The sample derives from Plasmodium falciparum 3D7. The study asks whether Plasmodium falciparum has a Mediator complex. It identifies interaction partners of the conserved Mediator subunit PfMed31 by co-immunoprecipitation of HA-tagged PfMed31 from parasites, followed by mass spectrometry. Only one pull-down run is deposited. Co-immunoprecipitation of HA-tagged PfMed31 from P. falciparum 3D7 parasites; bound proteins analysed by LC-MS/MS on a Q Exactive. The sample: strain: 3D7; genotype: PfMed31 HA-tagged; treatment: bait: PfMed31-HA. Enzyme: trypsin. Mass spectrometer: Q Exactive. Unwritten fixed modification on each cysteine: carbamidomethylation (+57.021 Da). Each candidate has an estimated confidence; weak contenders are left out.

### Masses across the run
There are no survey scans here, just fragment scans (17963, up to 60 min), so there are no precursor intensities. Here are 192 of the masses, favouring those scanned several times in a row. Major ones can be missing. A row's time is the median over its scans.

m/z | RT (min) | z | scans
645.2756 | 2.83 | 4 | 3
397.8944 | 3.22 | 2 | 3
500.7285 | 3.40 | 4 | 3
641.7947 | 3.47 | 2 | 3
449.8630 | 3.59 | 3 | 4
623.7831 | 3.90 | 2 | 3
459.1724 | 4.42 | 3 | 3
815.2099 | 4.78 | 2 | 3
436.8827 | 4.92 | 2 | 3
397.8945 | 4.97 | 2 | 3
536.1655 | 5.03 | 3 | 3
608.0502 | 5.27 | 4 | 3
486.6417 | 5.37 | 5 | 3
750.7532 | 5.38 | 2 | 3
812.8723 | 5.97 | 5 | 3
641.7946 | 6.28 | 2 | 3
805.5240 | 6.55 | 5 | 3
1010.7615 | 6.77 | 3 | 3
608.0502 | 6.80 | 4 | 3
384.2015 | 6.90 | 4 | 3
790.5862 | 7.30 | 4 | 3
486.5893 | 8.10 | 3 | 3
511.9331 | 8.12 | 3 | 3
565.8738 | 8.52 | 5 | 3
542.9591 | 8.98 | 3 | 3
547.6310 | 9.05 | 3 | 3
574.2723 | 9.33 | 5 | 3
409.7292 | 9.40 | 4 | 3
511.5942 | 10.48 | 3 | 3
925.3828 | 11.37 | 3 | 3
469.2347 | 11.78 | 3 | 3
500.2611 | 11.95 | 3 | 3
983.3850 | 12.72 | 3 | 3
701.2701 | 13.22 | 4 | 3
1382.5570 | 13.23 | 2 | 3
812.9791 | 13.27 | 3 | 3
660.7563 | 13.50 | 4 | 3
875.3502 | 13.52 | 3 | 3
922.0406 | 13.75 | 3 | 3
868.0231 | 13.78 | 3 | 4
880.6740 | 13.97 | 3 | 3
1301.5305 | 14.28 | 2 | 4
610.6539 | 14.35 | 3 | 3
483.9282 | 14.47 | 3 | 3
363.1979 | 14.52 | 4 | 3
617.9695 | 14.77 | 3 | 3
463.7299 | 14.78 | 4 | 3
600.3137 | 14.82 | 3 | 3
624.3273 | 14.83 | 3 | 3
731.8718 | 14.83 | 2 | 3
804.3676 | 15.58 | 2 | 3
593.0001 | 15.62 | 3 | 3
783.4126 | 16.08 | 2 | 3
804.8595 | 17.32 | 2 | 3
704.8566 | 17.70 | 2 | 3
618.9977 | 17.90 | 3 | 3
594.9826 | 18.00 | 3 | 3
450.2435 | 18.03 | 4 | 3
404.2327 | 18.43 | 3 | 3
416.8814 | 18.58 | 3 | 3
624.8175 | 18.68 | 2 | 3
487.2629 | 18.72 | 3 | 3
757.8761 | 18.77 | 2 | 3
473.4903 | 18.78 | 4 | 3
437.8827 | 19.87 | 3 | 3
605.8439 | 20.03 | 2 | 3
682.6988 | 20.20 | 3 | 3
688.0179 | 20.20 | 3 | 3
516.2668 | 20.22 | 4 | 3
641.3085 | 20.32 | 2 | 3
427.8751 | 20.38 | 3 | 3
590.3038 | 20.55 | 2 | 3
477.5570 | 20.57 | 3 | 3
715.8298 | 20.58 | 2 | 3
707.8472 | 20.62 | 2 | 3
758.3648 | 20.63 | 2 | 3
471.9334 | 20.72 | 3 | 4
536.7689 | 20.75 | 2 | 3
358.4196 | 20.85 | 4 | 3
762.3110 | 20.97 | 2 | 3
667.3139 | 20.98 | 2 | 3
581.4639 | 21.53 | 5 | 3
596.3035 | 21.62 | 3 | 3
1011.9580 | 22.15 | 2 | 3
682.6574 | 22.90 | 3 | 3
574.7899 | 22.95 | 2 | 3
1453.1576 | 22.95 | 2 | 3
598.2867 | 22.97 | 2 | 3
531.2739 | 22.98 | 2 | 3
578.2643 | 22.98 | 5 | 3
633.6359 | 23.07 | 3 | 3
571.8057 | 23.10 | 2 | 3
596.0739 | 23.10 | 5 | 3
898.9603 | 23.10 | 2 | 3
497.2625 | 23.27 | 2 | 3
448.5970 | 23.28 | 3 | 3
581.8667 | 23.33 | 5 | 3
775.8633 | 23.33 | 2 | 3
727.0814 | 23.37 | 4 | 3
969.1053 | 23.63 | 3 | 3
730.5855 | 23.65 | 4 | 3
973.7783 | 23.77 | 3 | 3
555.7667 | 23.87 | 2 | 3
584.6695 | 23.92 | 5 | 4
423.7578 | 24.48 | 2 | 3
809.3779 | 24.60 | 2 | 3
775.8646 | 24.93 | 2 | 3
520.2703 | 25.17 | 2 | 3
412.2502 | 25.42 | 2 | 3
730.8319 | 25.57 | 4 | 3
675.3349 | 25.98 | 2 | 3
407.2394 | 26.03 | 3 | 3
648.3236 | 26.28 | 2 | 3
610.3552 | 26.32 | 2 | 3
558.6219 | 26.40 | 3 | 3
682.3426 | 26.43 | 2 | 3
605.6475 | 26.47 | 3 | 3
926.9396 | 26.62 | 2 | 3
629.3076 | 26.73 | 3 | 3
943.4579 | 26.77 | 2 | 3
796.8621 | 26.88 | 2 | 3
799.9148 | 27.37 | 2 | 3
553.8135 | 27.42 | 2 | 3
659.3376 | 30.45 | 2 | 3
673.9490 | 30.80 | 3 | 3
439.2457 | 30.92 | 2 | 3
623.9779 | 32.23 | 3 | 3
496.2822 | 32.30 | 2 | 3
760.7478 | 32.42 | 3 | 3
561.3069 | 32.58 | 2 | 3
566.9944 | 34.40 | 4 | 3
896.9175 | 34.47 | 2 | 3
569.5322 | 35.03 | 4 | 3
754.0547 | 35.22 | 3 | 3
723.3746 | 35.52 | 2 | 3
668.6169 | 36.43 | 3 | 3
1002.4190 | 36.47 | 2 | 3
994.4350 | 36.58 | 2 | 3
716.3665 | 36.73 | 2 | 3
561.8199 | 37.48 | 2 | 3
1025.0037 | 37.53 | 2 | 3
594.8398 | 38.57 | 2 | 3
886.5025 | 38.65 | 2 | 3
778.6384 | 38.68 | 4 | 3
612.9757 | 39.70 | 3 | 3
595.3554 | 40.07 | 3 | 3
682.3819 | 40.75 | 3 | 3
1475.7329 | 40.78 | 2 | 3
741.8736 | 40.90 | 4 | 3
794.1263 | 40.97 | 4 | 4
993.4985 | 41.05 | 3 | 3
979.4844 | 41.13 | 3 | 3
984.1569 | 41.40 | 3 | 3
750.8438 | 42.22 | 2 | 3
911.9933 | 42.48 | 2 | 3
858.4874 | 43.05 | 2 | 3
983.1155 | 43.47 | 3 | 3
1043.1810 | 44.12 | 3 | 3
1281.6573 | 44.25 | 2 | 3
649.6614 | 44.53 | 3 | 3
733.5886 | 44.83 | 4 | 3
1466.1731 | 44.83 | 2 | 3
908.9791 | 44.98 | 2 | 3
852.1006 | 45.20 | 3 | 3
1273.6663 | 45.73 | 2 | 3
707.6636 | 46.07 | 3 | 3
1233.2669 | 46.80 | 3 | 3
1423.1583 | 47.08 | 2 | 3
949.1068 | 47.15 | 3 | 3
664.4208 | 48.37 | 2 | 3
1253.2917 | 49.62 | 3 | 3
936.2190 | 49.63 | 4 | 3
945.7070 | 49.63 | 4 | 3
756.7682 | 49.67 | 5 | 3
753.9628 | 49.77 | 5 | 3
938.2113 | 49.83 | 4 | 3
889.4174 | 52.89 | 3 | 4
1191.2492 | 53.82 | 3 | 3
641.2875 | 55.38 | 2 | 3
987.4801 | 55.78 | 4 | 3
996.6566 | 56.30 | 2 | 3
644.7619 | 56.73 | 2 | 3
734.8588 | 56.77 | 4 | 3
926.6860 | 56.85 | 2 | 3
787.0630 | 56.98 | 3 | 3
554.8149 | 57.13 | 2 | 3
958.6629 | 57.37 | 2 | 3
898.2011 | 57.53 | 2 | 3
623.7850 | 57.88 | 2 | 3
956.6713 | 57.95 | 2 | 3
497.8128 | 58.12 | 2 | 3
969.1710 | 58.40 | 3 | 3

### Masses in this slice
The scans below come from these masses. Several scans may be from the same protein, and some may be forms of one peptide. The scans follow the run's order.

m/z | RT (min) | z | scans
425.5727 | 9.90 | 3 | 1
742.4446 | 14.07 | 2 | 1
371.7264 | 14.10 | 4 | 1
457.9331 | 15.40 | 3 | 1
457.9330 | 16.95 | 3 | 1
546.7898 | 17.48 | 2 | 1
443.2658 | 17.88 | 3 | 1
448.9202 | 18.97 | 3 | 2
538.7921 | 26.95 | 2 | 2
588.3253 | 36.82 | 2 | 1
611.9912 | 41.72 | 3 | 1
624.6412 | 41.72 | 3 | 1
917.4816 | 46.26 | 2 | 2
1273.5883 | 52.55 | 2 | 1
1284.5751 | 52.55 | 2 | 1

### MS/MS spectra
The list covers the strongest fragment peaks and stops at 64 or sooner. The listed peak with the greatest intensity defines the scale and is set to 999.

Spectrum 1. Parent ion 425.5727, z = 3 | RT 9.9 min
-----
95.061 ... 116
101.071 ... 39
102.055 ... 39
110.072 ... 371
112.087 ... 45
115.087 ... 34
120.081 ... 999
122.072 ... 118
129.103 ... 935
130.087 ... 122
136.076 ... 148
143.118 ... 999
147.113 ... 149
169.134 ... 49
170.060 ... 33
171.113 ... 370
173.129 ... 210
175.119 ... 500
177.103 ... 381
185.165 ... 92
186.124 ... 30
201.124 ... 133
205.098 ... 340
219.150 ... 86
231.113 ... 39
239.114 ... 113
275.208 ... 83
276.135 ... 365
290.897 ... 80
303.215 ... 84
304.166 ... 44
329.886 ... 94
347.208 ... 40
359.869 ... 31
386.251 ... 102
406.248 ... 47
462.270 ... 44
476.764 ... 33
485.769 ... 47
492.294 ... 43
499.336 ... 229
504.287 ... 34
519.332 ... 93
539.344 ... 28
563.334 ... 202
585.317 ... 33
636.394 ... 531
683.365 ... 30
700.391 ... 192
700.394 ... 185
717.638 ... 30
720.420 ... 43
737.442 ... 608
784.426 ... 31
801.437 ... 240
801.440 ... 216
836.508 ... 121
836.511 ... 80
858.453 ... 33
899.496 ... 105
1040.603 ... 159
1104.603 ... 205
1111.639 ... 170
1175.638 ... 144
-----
Candidate: VAGFVTHLM(ox)KR
Reliability: 99%
Protein: 40S ribosomal protein S17, putative (PF3D7_1242700, Q8I502)
Fragment ions: imm(H) at 110.07, imm(R-17) at 112.09, imm(F) at 120.08, a2 at 143.12, b2 at 171.11, y1 at 175.12, int(AGF) at 276.14, y2 at 303.22, int(GFV) at 304.17, y3-64 at 386.25, y4-64 at 499.34, y4 at 563.33, y5-64 at 636.39, y5-17 at 683.37, y5 at 700.39, y6-64 at 737.44, y6 at 801.44, y7-64 at 836.51, y9-64 at 1040.60, y9 at 1104.60, y10-64 at 1111.64, y10 at 1175.64

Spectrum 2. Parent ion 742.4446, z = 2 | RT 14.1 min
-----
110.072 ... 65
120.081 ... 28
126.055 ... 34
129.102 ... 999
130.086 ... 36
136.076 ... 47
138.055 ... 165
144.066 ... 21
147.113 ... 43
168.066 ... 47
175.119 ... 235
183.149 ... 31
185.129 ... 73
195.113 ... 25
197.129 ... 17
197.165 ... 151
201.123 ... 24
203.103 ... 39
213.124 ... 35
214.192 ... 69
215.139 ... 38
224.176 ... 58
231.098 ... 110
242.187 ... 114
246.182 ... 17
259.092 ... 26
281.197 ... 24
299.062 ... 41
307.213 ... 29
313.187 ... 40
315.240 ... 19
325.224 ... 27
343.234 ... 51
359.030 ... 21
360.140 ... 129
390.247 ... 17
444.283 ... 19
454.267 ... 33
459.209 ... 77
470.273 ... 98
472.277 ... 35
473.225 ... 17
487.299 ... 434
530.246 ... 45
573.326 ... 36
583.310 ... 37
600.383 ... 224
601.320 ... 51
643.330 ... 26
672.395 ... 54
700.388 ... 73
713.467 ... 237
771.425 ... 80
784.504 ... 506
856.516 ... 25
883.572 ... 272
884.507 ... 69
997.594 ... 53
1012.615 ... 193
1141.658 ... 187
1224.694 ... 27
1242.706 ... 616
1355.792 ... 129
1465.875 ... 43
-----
Candidate: KITEEVAIIPSKR
Reliability: 99%
Protein: 40S ribosomal protein S17, putative (PF3D7_1242700, Q8I502)
Fragment ions: y1 at 175.12, int(AI) at 185.13, int(IT-18) at 197.13, int(TE-28) at 203.10, a2 at 214.19, int(IT) at 215.14, b2-18 at 224.18, int(TE) at 231.10, b2 at 242.19, int(EE) at 259.09, int(PSK) at 313.19, a3 at 315.24, b3-18 at 325.22, b3 at 343.23, int(TEE) at 360.14, y3 at 390.25, a4 at 444.28, b4-18 at 454.27, int(TEEV) at 459.21, y4-17 at 470.27, b4 at 472.28, int(ITEE) at 473.23, y4 at 487.30, a5 at 573.33, b5-18 at 583.31, y5 at 600.38, b5 at 601.32, a6 at 672.40, b6 at 700.39, y6 at 713.47, b7 at 771.43, y7 at 784.50, a8 at 856.52, y8 at 883.57, b8 at 884.51, b9 at 997.59, y9 at 1012.62, y10 at 1141.66, y11-18 at 1224.69, y11 at 1242.71, y12 at 1355.79

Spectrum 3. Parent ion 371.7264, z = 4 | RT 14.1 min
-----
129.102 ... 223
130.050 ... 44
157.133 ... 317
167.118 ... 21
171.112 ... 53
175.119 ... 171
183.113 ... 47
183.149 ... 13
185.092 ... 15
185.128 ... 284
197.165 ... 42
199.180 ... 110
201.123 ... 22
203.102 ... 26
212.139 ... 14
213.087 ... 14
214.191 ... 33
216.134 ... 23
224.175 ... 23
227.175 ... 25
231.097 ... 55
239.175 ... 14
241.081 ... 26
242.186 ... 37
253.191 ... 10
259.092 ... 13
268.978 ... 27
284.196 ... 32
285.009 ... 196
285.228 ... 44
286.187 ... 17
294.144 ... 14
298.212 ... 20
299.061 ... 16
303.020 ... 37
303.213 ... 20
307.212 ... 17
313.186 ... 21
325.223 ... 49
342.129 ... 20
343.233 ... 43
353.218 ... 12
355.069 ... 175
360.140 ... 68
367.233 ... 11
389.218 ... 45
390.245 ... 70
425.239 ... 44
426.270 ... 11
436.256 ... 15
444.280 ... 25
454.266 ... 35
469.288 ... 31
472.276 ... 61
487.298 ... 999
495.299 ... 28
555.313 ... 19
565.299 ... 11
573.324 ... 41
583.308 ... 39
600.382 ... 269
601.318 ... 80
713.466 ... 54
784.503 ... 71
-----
The same neutral mass as scan 2, in a different charge state and at about the same time. The peaks in common include that scan's b4, b5, y1, y3, y4, y5, y6 and y7.
Candidate: KITEEVAIIPSKR
Reliability: 99%
Protein: 40S ribosomal protein S17, putative (PF3D7_1242700, Q8I502)
Fragment ions: int(AI-28) at 157.13, int(VA) at 171.11, y1 at 175.12, int(PS) at 185.09, int(AI) at 185.13, int(II-28) at 199.18, int(TE-28) at 203.10, int(TE-18) at 213.09, a2 at 214.19, int(SK) at 216.13, b2-18 at 224.18, int(II) at 227.18, int(TE) at 231.10, int(EE-18) at 241.08, b2 at 242.19, int(EE) at 259.09, int(VAI) at 284.20, y2-17 at 286.19, int(AII) at 298.21, y2 at 303.21, int(PSK) at 313.19, b3-18 at 325.22, int(TEE-18) at 342.13, b3 at 343.23, int(TEE) at 360.14, y3 at 390.25, int(IPSK) at 426.27, a4 at 444.28, b4-18 at 454.27, y4-18 at 469.29, b4 at 472.28, y4 at 487.30, precursor(3+) at 495.30, a5 at 573.32, b5-18 at 583.31, y5 at 600.38, b5 at 601.32, y6 at 713.47, y7 at 784.50

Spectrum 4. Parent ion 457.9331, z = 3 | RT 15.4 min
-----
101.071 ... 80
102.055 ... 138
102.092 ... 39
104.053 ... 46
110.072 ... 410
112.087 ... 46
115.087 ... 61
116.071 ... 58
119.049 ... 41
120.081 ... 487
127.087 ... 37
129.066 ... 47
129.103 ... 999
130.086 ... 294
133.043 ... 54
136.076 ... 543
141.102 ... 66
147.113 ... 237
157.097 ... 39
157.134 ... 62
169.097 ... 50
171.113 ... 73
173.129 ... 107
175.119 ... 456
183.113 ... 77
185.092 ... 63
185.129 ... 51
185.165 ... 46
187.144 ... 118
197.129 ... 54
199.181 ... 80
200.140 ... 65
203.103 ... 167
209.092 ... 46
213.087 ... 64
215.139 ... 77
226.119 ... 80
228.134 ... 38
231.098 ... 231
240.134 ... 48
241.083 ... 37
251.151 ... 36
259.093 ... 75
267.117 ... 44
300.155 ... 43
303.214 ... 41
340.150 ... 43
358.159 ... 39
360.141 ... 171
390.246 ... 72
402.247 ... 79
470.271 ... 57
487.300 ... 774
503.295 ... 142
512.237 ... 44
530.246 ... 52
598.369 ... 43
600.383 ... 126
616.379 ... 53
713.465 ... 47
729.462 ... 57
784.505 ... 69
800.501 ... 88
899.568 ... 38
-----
Candidate: ITEEVAIIP(ox)SKR
Reliability: 30%
Protein: 40S ribosomal protein S17, putative (PF3D7_1242700, Q8I502), if the peptide is right
Fragment ions: imm(E) at 102.06, imm(R-17) at 112.09, y1 at 175.12, a2 at 187.14, b2-18 at 197.13, b2 at 215.14, y2 at 303.21, y3 at 390.25, y4 at 503.30, y5-18 at 598.37, y5 at 616.38, y6 at 729.46, y7 at 800.50, y8 at 899.57

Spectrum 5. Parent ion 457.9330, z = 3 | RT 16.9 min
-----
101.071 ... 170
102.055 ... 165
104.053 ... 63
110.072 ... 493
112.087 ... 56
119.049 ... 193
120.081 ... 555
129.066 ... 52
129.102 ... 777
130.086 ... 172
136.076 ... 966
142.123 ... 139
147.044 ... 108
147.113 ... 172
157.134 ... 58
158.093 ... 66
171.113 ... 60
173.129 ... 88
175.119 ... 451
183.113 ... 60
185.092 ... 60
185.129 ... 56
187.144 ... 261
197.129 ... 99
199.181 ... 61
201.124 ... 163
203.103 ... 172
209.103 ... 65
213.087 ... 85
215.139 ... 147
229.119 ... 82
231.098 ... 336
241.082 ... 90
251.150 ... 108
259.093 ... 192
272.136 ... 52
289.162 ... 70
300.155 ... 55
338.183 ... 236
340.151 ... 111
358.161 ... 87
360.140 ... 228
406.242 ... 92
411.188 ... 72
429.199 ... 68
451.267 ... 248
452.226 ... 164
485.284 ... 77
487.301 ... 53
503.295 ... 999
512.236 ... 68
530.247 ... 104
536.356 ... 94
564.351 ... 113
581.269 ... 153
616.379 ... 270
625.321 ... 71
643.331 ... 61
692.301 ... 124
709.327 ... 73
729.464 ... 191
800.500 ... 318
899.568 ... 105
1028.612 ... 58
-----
Candidate: ITEEVAIIP(ox)SKR
Reliability: 30%
Protein: 40S ribosomal protein S17, putative (PF3D7_1242700, Q8I502), if the peptide is right
Fragment ions: imm(E) at 102.06, imm(R-17) at 112.09, y1-17 at 158.09, y1 at 175.12, a2 at 187.14, b2-18 at 197.13, b2 at 215.14, int(EVA) at 300.16, int(EEV-18) at 340.15, int(EEV) at 358.16, int(TEE) at 360.14, int(EEVA) at 429.20, y4-18 at 485.28, y4 at 503.30, y5 at 616.38, b6-18 at 625.32, b6 at 643.33, y6 at 729.46, y7 at 800.50, y8 at 899.57, y9 at 1028.61

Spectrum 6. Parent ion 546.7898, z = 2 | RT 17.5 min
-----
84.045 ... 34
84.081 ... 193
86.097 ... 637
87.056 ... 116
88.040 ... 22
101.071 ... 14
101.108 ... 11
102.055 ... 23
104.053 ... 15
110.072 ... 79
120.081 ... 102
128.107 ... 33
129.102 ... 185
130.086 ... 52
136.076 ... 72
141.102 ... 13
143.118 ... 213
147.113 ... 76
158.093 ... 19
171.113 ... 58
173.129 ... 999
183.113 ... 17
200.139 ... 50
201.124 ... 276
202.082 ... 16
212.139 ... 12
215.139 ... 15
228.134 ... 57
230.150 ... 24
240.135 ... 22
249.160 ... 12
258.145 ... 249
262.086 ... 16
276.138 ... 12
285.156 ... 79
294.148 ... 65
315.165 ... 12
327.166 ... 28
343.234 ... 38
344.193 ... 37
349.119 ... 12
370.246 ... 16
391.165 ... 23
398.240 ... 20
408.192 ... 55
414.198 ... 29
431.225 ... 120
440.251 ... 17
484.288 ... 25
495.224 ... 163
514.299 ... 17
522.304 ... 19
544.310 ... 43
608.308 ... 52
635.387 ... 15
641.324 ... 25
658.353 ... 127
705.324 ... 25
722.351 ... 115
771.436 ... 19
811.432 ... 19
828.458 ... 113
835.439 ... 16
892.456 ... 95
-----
Candidate: SLGINISNM(ox)K
Reliability: 99%
Protein: 40S ribosomal protein S17, putative (PF3D7_1242700, Q8I502)
Fragment ions: imm(K-17) at 84.08, imm(L/I) at 86.10, imm(N) at 87.06, imm(K) at 101.11, imm(M) at 104.05, y1-18 at 129.10, y1-17 at 130.09, int(LG-28) at 143.12, y1 at 147.11, int(LG) at 171.11, a2 at 173.13, b2-18 at 183.11, int(IN-28) at 200.14, b2 at 201.12, int(SN) at 202.08, int(IN) at 228.13, a3 at 230.15, b3-18 at 240.14, b3 at 258.15, int(NM(ox)) at 262.09, y2-18 at 276.14, int(GIN) at 285.16, y2 at 294.15, int(NIS) at 315.17, y3-64 at 344.19, int(SNM(ox)) at 349.12, y3-17 at 391.17, int(LGIN) at 398.24, y3 at 408.19, y4-64 at 431.23, y4 at 495.22, y5-64 at 544.31, y5 at 608.31, y6-64 at 658.35, y6-17 at 705.32, y6 at 722.35, y7-64 at 771.44, y8-64 at 828.46, y7 at 835.44, y8 at 892.46

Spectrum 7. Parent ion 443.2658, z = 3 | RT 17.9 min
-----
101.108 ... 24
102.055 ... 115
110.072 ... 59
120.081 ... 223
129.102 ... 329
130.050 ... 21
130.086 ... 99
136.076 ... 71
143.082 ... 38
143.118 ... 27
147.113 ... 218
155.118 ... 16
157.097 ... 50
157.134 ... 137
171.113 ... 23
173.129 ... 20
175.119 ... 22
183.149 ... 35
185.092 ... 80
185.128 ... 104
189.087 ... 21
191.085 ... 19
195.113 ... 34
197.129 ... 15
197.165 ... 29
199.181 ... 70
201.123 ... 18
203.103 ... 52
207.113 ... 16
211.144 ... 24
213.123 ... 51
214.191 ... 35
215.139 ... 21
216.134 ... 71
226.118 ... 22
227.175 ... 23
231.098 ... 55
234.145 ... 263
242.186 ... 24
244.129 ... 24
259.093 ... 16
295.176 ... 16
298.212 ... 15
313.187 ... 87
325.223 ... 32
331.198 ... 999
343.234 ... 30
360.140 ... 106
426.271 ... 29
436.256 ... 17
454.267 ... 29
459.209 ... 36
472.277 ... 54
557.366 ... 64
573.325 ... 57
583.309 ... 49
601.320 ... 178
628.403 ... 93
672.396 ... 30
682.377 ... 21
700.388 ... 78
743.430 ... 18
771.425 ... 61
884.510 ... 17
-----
Against scan 2, the neutral mass is about 156.10 Da lighter. Shared peaks include scan 2's b2, b3, b4, b5, b6, b7 and b8. Shifted by that mass: scan 2's y3 to 234.15 (y2 here), y4 to 331.20 (y3 here), y6 to 557.37 (y5 here), y7 to 628.40 (y6 here).
Candidate: KITEEVAIIPSK
Reliability: 99%
Protein: 40S ribosomal protein S17, putative (PF3D7_1242700, Q8I502)
Fragment ions: a1 at 101.11, imm(E) at 102.06, y1-18 at 129.10, y1-17 at 130.09, int(VA-28) at 143.12, y1 at 147.11, y3-18(2+) at 157.10, int(AI-28) at 157.13, int(VA) at 171.11, int(IP-28) at 183.15, int(PS) at 185.09, int(AI) at 185.13, int(IT-18) at 197.13, int(II-28) at 199.18, int(TE-28) at 203.10, int(IP) at 211.14, a2 at 214.19, int(IT) at 215.14, y2-18 at 216.13, int(II) at 227.18, int(TE) at 231.10, y2 at 234.15, b2 at 242.19, int(EE) at 259.09, int(AII) at 298.21, y3-18 at 313.19, b3-18 at 325.22, y3 at 331.20, b3 at 343.23, int(TEE) at 360.14, y4-18 at 426.27, b4-18 at 454.27, int(TEEV) at 459.21, b4 at 472.28, y5 at 557.37, a5 at 573.33, b5-18 at 583.31, b5 at 601.32, y6 at 628.40, a6 at 672.40, b6-18 at 682.38, b6 at 700.39, a7 at 743.43, b7 at 771.43, b8 at 884.51

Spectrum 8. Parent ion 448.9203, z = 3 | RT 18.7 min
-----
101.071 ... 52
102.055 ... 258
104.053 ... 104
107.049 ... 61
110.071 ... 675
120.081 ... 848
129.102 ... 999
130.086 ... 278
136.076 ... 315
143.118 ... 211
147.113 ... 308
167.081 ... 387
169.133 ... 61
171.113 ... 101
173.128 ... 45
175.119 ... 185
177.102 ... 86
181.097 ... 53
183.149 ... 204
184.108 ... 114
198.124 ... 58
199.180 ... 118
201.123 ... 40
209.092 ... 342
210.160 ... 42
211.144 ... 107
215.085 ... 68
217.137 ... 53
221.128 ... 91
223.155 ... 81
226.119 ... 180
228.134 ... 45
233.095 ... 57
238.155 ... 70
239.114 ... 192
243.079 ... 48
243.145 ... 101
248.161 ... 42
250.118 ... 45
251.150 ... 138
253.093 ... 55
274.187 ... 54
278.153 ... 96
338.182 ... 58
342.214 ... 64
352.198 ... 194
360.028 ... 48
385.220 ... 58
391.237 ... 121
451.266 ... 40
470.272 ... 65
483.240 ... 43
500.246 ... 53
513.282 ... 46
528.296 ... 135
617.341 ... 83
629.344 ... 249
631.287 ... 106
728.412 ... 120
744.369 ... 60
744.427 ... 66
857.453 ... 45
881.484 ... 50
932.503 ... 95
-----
Candidate: NKVAGFVTHLMK
Reliability: 99%
Protein: 40S ribosomal protein S17, putative (PF3D7_1242700, Q8I502)
Fragment ions: imm(M) at 104.05, imm(H) at 110.07, imm(F) at 120.08, y1-18 at 129.10, y1-17 at 130.09, y1 at 147.11, b4-18(2+) at 198.12, b2-17 at 226.12, int(VAG) at 228.13, b2 at 243.15, y2 at 278.15, int(VTH) at 338.18, b3 at 342.21, int(THL) at 352.20, y3 at 391.24, int(VTHL) at 451.27, b5 at 470.27, int(THLM) at 483.24, y4 at 528.30, b6 at 617.34, y5 at 629.34, y6 at 728.41, y8 at 932.50

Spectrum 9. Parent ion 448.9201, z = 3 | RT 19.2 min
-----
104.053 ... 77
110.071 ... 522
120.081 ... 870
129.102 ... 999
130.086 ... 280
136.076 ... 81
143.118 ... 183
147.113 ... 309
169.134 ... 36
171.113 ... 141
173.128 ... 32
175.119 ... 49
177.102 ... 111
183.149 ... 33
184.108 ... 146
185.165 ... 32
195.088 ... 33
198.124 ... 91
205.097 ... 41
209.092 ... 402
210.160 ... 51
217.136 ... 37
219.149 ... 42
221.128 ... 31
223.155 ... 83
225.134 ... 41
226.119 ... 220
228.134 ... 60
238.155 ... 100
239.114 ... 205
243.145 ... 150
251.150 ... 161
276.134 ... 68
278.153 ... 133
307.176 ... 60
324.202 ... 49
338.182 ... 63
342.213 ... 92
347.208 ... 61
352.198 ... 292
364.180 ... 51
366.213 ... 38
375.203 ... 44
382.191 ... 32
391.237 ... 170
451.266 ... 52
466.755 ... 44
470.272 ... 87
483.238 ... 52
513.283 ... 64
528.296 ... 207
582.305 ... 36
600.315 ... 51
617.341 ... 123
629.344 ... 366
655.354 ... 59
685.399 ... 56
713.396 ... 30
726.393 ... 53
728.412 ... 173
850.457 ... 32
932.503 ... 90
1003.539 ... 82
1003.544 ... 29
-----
Same precursor as scan 8. Shared peaks include scan 8's b6, y1, y2, y3, y4, y5, y6 and y8.
Candidate: NKVAGFVTHLMK
Reliability: 99%
Protein: 40S ribosomal protein S17, putative (PF3D7_1242700, Q8I502)
Fragment ions: imm(M) at 104.05, imm(H) at 110.07, imm(F) at 120.08, y1-18 at 129.10, y1-17 at 130.09, int(VA-28) at 143.12, y1 at 147.11, int(VA) at 171.11, int(GF-28) at 177.10, b4-18(2+) at 198.12, int(GF) at 205.10, int(HL-28) at 223.16, b2-18 at 225.13, b2-17 at 226.12, int(VAG) at 228.13, int(TH) at 239.11, b2 at 243.15, int(HL) at 251.15, int(AGF) at 276.13, y2 at 278.15, b3-18 at 324.20, int(VTH) at 338.18, b3 at 342.21, int(THL) at 352.20, int(VAGF) at 375.20, int(HLM) at 382.19, y3 at 391.24, int(VTHL) at 451.27, y8(2+) at 466.76, b5 at 470.27, int(THLM) at 483.24, y4 at 528.30, b6-17 at 600.32, b6 at 617.34, y5 at 629.34, y6 at 728.41, y8 at 932.50, y9 at 1003.54

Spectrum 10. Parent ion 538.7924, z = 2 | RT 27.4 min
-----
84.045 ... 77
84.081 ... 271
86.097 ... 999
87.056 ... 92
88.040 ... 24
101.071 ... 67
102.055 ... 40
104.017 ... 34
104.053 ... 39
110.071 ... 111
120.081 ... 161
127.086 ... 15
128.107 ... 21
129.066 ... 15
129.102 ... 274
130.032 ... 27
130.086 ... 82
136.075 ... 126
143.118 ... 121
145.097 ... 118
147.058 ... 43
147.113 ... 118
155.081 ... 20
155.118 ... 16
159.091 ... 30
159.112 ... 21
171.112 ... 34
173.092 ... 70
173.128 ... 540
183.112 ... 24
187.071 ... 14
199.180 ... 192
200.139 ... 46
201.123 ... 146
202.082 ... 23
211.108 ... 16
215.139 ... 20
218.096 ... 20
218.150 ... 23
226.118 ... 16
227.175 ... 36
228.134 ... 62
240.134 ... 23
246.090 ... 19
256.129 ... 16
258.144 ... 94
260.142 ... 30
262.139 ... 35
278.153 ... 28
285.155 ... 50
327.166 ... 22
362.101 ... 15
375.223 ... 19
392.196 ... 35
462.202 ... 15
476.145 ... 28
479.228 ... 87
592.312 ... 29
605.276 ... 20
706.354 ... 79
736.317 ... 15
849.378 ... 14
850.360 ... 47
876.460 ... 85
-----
Relative to scan 6, the neutral mass is about 15.99 Da lighter. Recurring here: that scan's b2, b3 and y1. Moved by the same mass: scan 6's y2 to 278.15, y3 to 392.20, y4 to 479.23, y5 to 592.31, y6 to 706.35.
Candidate: SLGINISNMK
Reliability: 99%
Protein: 40S ribosomal protein S17, putative (PF3D7_1242700, Q8I502)
Fragment ions: imm(K-17) at 84.08, imm(L/I) at 86.10, imm(N) at 87.06, imm(M) at 104.05, y1-18 at 129.10, y1-17 at 130.09, int(LG-28) at 143.12, y1 at 147.11, int(LG) at 171.11, a2 at 173.13, b2-18 at 183.11, int(IN-28) at 200.14, b2 at 201.12, int(SN) at 202.08, int(NM-28) at 218.10, int(IN) at 228.13, b3-18 at 240.13, int(NM) at 246.09, b3 at 258.14, y2-18 at 260.14, y2 at 278.15, int(GIN) at 285.16, y3 at 392.20, y4-17 at 462.20, y4 at 479.23, y5 at 592.31, y6 at 706.35, y8 at 876.46

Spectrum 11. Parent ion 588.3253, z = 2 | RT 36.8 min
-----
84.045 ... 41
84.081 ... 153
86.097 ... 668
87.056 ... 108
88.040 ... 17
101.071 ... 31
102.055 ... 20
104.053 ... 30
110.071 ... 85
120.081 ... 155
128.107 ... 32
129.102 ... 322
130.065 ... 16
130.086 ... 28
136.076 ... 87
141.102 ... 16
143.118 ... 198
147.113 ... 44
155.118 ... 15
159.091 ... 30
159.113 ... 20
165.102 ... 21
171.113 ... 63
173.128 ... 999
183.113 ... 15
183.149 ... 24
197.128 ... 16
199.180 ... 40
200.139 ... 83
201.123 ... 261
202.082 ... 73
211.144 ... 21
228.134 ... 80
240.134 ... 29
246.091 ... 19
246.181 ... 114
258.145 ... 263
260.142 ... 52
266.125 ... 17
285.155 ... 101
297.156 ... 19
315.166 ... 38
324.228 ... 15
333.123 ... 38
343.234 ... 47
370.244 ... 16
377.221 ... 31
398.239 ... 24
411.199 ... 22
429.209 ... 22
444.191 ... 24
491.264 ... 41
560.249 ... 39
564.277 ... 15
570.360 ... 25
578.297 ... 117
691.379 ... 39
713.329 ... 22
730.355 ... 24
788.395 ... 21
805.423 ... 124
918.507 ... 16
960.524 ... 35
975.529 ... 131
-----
Compared with scan 10, this peptide measures about 99.07 Da heavier. Shared peaks include that scan's b2 and b3. Moved by the same mass: scan 10's y1 to 246.18 (y2 here), y2 to 377.22 (y3 here), y3 to 491.26 (y4 here), y4 to 578.30 (y5 here), y5 to 691.38 (y6 here).
Candidate: SLGINISNMKV
Reliability: 99%
Protein: 40S ribosomal protein S17, putative (PF3D7_1242700, Q8I502)
Fragment ions: imm(K-17) at 84.08, imm(L/I) at 86.10, imm(N) at 87.06, imm(M) at 104.05, int(LG-28) at 143.12, int(LG) at 171.11, a2 at 173.13, b2-18 at 183.11, int(IN-28) at 200.14, b2 at 201.12, int(SN) at 202.08, int(IN) at 228.13, b3-18 at 240.13, int(NM) at 246.09, y2 at 246.18, b3 at 258.15, int(MK) at 260.14, int(GIN) at 285.16, int(NIS-18) at 297.16, int(NIS) at 315.17, int(SNM) at 333.12, y3 at 377.22, int(LGIN) at 398.24, int(NISN) at 429.21, y4 at 491.26, y5 at 578.30, y6 at 691.38, y7-17 at 788.40, y7 at 805.42, y8 at 918.51, y9 at 975.53

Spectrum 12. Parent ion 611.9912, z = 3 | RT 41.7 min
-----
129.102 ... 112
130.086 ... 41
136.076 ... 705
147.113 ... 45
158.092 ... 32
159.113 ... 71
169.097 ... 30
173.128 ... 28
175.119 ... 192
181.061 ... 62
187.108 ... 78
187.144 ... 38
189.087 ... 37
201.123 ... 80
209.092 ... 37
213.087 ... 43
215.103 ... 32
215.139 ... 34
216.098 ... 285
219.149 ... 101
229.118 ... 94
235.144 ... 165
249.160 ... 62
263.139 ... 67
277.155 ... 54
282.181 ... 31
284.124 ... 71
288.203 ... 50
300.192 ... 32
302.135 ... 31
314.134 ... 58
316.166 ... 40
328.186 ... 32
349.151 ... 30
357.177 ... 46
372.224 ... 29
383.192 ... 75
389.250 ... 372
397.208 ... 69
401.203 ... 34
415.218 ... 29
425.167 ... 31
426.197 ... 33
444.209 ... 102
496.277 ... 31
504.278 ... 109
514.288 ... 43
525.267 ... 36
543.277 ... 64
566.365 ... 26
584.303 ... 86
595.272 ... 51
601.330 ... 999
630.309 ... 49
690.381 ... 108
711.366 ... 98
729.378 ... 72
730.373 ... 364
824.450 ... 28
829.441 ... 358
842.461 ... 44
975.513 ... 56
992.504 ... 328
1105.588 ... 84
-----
Candidate: SQIDVSVIYVEPDTLR
Reliability: 99%
Protein: 40S ribosomal protein S17, putative (PF3D7_1242700, Q8I502)
Fragment ions: imm(Y) at 136.08, y1-17 at 158.09, int(VS-28) at 159.11, int(VS-18) at 169.10, y1 at 175.12, int(VS) at 187.11, int(TL-28) at 187.14, int(ID-28) at 201.12, int(PD) at 213.09, int(DV) at 215.10, int(TL) at 215.14, b2 at 216.10, int(ID) at 229.12, int(YV-28) at 235.14, int(IY-28) at 249.16, int(YV) at 263.14, int(IY) at 277.16, int(SVI-18) at 282.18, int(DVS-18) at 284.12, y2 at 288.20, int(SVI) at 300.19, int(DVS) at 302.14, int(PDT) at 314.13, int(IDV) at 328.19, y6-17(2+) at 357.18, y3-17 at 372.22, y3 at 389.25, int(DVSV) at 401.20, int(IDVS) at 415.22, b4-18 at 426.20, b4 at 444.21, y4 at 504.28, b5-18 at 525.27, b5 at 543.28, y5-17 at 584.30, y5 at 601.33, b6 at 630.31, b7-18 at 711.37, b7 at 729.38, y6 at 730.37, b8-18 at 824.45, y7 at 829.44, b8 at 842.46, y8 at 992.50, y9 at 1105.59

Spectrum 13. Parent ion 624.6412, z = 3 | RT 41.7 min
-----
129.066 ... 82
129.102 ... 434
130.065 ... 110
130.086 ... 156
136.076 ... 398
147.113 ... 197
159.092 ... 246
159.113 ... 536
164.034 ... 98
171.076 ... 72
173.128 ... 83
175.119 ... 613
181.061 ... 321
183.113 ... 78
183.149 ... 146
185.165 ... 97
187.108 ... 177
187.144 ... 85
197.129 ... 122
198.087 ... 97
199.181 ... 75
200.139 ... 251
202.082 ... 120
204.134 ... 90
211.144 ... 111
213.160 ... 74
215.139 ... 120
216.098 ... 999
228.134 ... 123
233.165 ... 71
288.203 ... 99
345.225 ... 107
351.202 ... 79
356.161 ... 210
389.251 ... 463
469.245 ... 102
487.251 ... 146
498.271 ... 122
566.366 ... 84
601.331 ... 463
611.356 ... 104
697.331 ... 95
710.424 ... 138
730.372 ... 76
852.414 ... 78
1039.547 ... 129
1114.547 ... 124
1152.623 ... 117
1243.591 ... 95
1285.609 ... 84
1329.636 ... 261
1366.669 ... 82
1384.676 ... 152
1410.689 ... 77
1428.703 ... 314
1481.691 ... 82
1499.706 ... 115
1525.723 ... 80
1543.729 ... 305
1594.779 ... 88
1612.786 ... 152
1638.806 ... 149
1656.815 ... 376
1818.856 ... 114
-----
Against scan 12, this peptide measures about 37.95 Da heavier. Recurring here: scan 12's b2, y1, y2, y3 and y5.
Candidate: SQIDVSVIYVEPDTLR with a calcium ion in place of two protons (+37.947 Da); the site is not settled
Reliability: 90%
Protein: 40S ribosomal protein S17, putative (PF3D7_1242700, Q8I502)
Fragment ions: imm(Y) at 136.08, int(VS-28) at 159.11, y1 at 175.12, int(VI-28) at 185.17, int(VS) at 187.11, int(TL-28) at 187.14, int(TL-18) at 197.13, b2-18 at 198.09, int(VI) at 213.16, int(TL) at 215.14, b2 at 216.10, y2 at 288.20, y3 at 389.25, y4-17 at 487.25, y5 at 601.33, y11 at 1329.64, y12-18 at 1410.69, y12 at 1428.70, y13-18 at 1525.72, y13 at 1543.73, y14-18 at 1638.81, y14 at 1656.82

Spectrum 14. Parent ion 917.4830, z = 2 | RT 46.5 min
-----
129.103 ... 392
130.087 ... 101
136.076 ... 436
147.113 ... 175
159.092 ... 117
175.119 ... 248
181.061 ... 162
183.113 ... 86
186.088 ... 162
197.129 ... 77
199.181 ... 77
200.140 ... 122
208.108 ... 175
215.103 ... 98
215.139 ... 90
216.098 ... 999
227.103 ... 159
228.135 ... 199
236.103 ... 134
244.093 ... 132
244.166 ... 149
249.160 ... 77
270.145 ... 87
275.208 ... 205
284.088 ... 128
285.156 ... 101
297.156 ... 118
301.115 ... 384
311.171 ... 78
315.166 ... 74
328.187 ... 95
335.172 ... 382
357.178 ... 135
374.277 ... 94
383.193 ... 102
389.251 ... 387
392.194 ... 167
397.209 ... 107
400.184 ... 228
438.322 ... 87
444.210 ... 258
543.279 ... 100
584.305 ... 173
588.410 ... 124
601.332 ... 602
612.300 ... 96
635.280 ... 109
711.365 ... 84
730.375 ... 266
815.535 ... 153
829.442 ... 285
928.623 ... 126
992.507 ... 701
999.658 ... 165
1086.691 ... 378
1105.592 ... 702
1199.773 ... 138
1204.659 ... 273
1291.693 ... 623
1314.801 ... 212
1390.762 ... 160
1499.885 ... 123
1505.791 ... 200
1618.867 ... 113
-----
The same neutral mass as scan 12, at another charge, but 5 min later. Recurring here: scan 12's b5, y1, y3, y5, y6, y7, y8 and y9.
Candidate: SQIDVSVIYVEPDTLR
Reliability: 99%
Protein: 40S ribosomal protein S17, putative (PF3D7_1242700, Q8I502)
Fragment ions: imm(Y) at 136.08, y1 at 175.12, int(TL-18) at 197.13, int(DV) at 215.10, int(TL) at 215.14, b2 at 216.10, int(EP) at 227.10, b3-18 at 311.17, int(IDV) at 328.19, int(QID) at 357.18, y3 at 389.25, b4 at 444.21, b5 at 543.28, y5-17 at 584.31, y5 at 601.33, b6-18 at 612.30, b7-18 at 711.37, y6 at 730.38, y7 at 829.44, y8 at 992.51, y9 at 1105.59, y10 at 1204.66, y11 at 1291.69, y12 at 1390.76, y13 at 1505.79, y14 at 1618.87

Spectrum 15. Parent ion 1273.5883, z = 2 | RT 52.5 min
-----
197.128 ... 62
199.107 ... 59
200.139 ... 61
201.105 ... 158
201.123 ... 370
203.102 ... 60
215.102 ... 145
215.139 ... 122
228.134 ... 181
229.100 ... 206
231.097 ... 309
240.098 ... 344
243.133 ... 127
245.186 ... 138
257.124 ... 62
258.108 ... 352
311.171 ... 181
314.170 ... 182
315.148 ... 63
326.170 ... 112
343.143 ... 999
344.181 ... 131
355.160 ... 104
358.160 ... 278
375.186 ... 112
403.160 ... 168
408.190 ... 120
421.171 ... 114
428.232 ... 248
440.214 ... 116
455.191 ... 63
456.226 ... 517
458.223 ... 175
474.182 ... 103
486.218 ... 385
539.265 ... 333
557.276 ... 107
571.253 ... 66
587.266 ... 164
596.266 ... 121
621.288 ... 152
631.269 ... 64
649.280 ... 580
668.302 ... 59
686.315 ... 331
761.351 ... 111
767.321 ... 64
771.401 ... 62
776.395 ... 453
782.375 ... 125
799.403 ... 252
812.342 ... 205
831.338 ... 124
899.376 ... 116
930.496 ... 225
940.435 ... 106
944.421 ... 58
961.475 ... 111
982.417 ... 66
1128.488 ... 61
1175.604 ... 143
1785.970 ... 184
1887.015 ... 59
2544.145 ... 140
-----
Candidate: DIEQYYSTQIDEMPMNITELL
Reliability: 90%
Protein: RNA helicase (PF3D7_0422700, Q8IFN9)
Fragment ions: a2 at 201.12, y2 at 245.19, int(ITE-18) at 326.17, int(PMN) at 343.14, int(ITE) at 344.18, b3 at 358.16, int(EQY-18) at 403.16, int(EQY) at 421.17, int(QYY) at 455.19, int(PMNI) at 456.23, a4 at 458.22, int(MPMN) at 474.18, b4 at 486.22, int(PMNIT) at 557.28, a5 at 621.29, b5-18 at 631.27, b5 at 649.28, int(PMNITE) at 686.32, b6 at 812.34, b7 at 899.38, y8 at 930.50, b8-18 at 982.42, b9 at 1128.49

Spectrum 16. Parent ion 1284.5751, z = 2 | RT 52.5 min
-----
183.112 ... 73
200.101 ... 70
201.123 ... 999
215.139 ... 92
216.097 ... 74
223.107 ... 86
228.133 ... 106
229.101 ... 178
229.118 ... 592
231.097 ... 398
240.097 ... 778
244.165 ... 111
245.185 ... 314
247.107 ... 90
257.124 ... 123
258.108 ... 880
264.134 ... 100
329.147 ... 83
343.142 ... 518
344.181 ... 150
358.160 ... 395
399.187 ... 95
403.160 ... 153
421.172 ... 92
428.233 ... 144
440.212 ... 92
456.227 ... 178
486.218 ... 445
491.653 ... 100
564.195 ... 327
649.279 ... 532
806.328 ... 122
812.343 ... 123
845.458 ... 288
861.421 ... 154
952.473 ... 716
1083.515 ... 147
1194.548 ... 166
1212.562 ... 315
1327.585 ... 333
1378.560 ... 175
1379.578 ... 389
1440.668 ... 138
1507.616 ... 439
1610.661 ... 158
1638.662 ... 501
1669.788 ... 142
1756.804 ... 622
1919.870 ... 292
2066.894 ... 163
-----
Relative to scan 15, this peptide measures about 21.97 Da heavier. Shared peaks include scan 15's b3, b4, b5, b6 and y2. Moved by the same mass: scan 15's y8 to 952.47.
Candidate: DIEQYYSTQIDEMPMNITELL with a sodium ion in place of a proton (+21.982 Da) (unlocalised)
Reliability: 90%
Protein: RNA helicase (PF3D7_0422700, Q8IFN9)
Fragment ions: a2 at 201.12, int(IT) at 215.14, int(NI) at 228.13, int(MP) at 229.10, b2 at 229.12, int(EQ-18) at 240.10, y2 at 245.19, int(EQ) at 258.11, int(PMN) at 343.14, b3 at 358.16, int(EQY-18) at 403.16, int(EQY) at 421.17, int(PMNI) at 456.23, b4 at 486.22, b5 at 649.28, b6 at 812.34, y8 at 952.47, y9 at 1083.52, y10-18 at 1194.55, y10 at 1212.56, y11 at 1327.59, y12 at 1440.67, y14 at 1669.79, y15 at 1756.80, y16 at 1919.87

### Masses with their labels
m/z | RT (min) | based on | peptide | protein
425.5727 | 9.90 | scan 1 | VAGFVTHLM(ox)KR | 40S ribosomal protein S17, putative (Q8I502)
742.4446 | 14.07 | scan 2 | KITEEVAIIPSKR | 40S ribosomal protein S17, putative (Q8I502)
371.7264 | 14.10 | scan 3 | KITEEVAIIPSKR | 40S ribosomal protein S17, putative (Q8I502)
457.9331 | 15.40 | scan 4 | ITEEVAIIP(ox)SKR (only a guess) | 40S ribosomal protein S17, putative (Q8I502), if the peptide is right
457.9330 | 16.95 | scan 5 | ITEEVAIIP(ox)SKR (only a guess) | 40S ribosomal protein S17, putative (Q8I502), if the peptide is right
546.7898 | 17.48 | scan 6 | SLGINISNM(ox)K | 40S ribosomal protein S17, putative (Q8I502)
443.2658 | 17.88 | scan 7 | KITEEVAIIPSK | 40S ribosomal protein S17, putative (Q8I502)
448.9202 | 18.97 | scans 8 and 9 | NKVAGFVTHLMK | 40S ribosomal protein S17, putative (Q8I502)
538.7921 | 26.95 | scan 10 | SLGINISNMK | 40S ribosomal protein S17, putative (Q8I502)
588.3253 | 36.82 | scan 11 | SLGINISNMKV | 40S ribosomal protein S17, putative (Q8I502)
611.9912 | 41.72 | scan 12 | SQIDVSVIYVEPDTLR | 40S ribosomal protein S17, putative (Q8I502)
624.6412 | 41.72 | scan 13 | SQIDVSVIYVEPDTLR plus a calcium ion in place of two protons (+37.947 Da), site not determined | 40S ribosomal protein S17, putative (Q8I502)
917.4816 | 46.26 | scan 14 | SQIDVSVIYVEPDTLR | 40S ribosomal protein S17, putative (Q8I502)
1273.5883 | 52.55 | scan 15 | DIEQYYSTQIDEMPMNITELL | RNA helicase (Q8IFN9)
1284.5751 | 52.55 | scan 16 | DIEQYYSTQIDEMPMNITELL and a sodium ion in place of a proton (+21.982 Da), position not fixed by the fragments | RNA helicase (Q8IFN9)

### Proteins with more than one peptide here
- Scans 1, 2, 3, 6, 7, 8, 9, 10, 11, 12, 13 and 14: 7 peptides of 40S ribosomal protein S17, putative (PF3D7_1242700, Q8I502). These scans cover residues 33-45, 48-60, 89-104 and 108-118 of its 137 residues. Scans 4 and 5 may belong here too.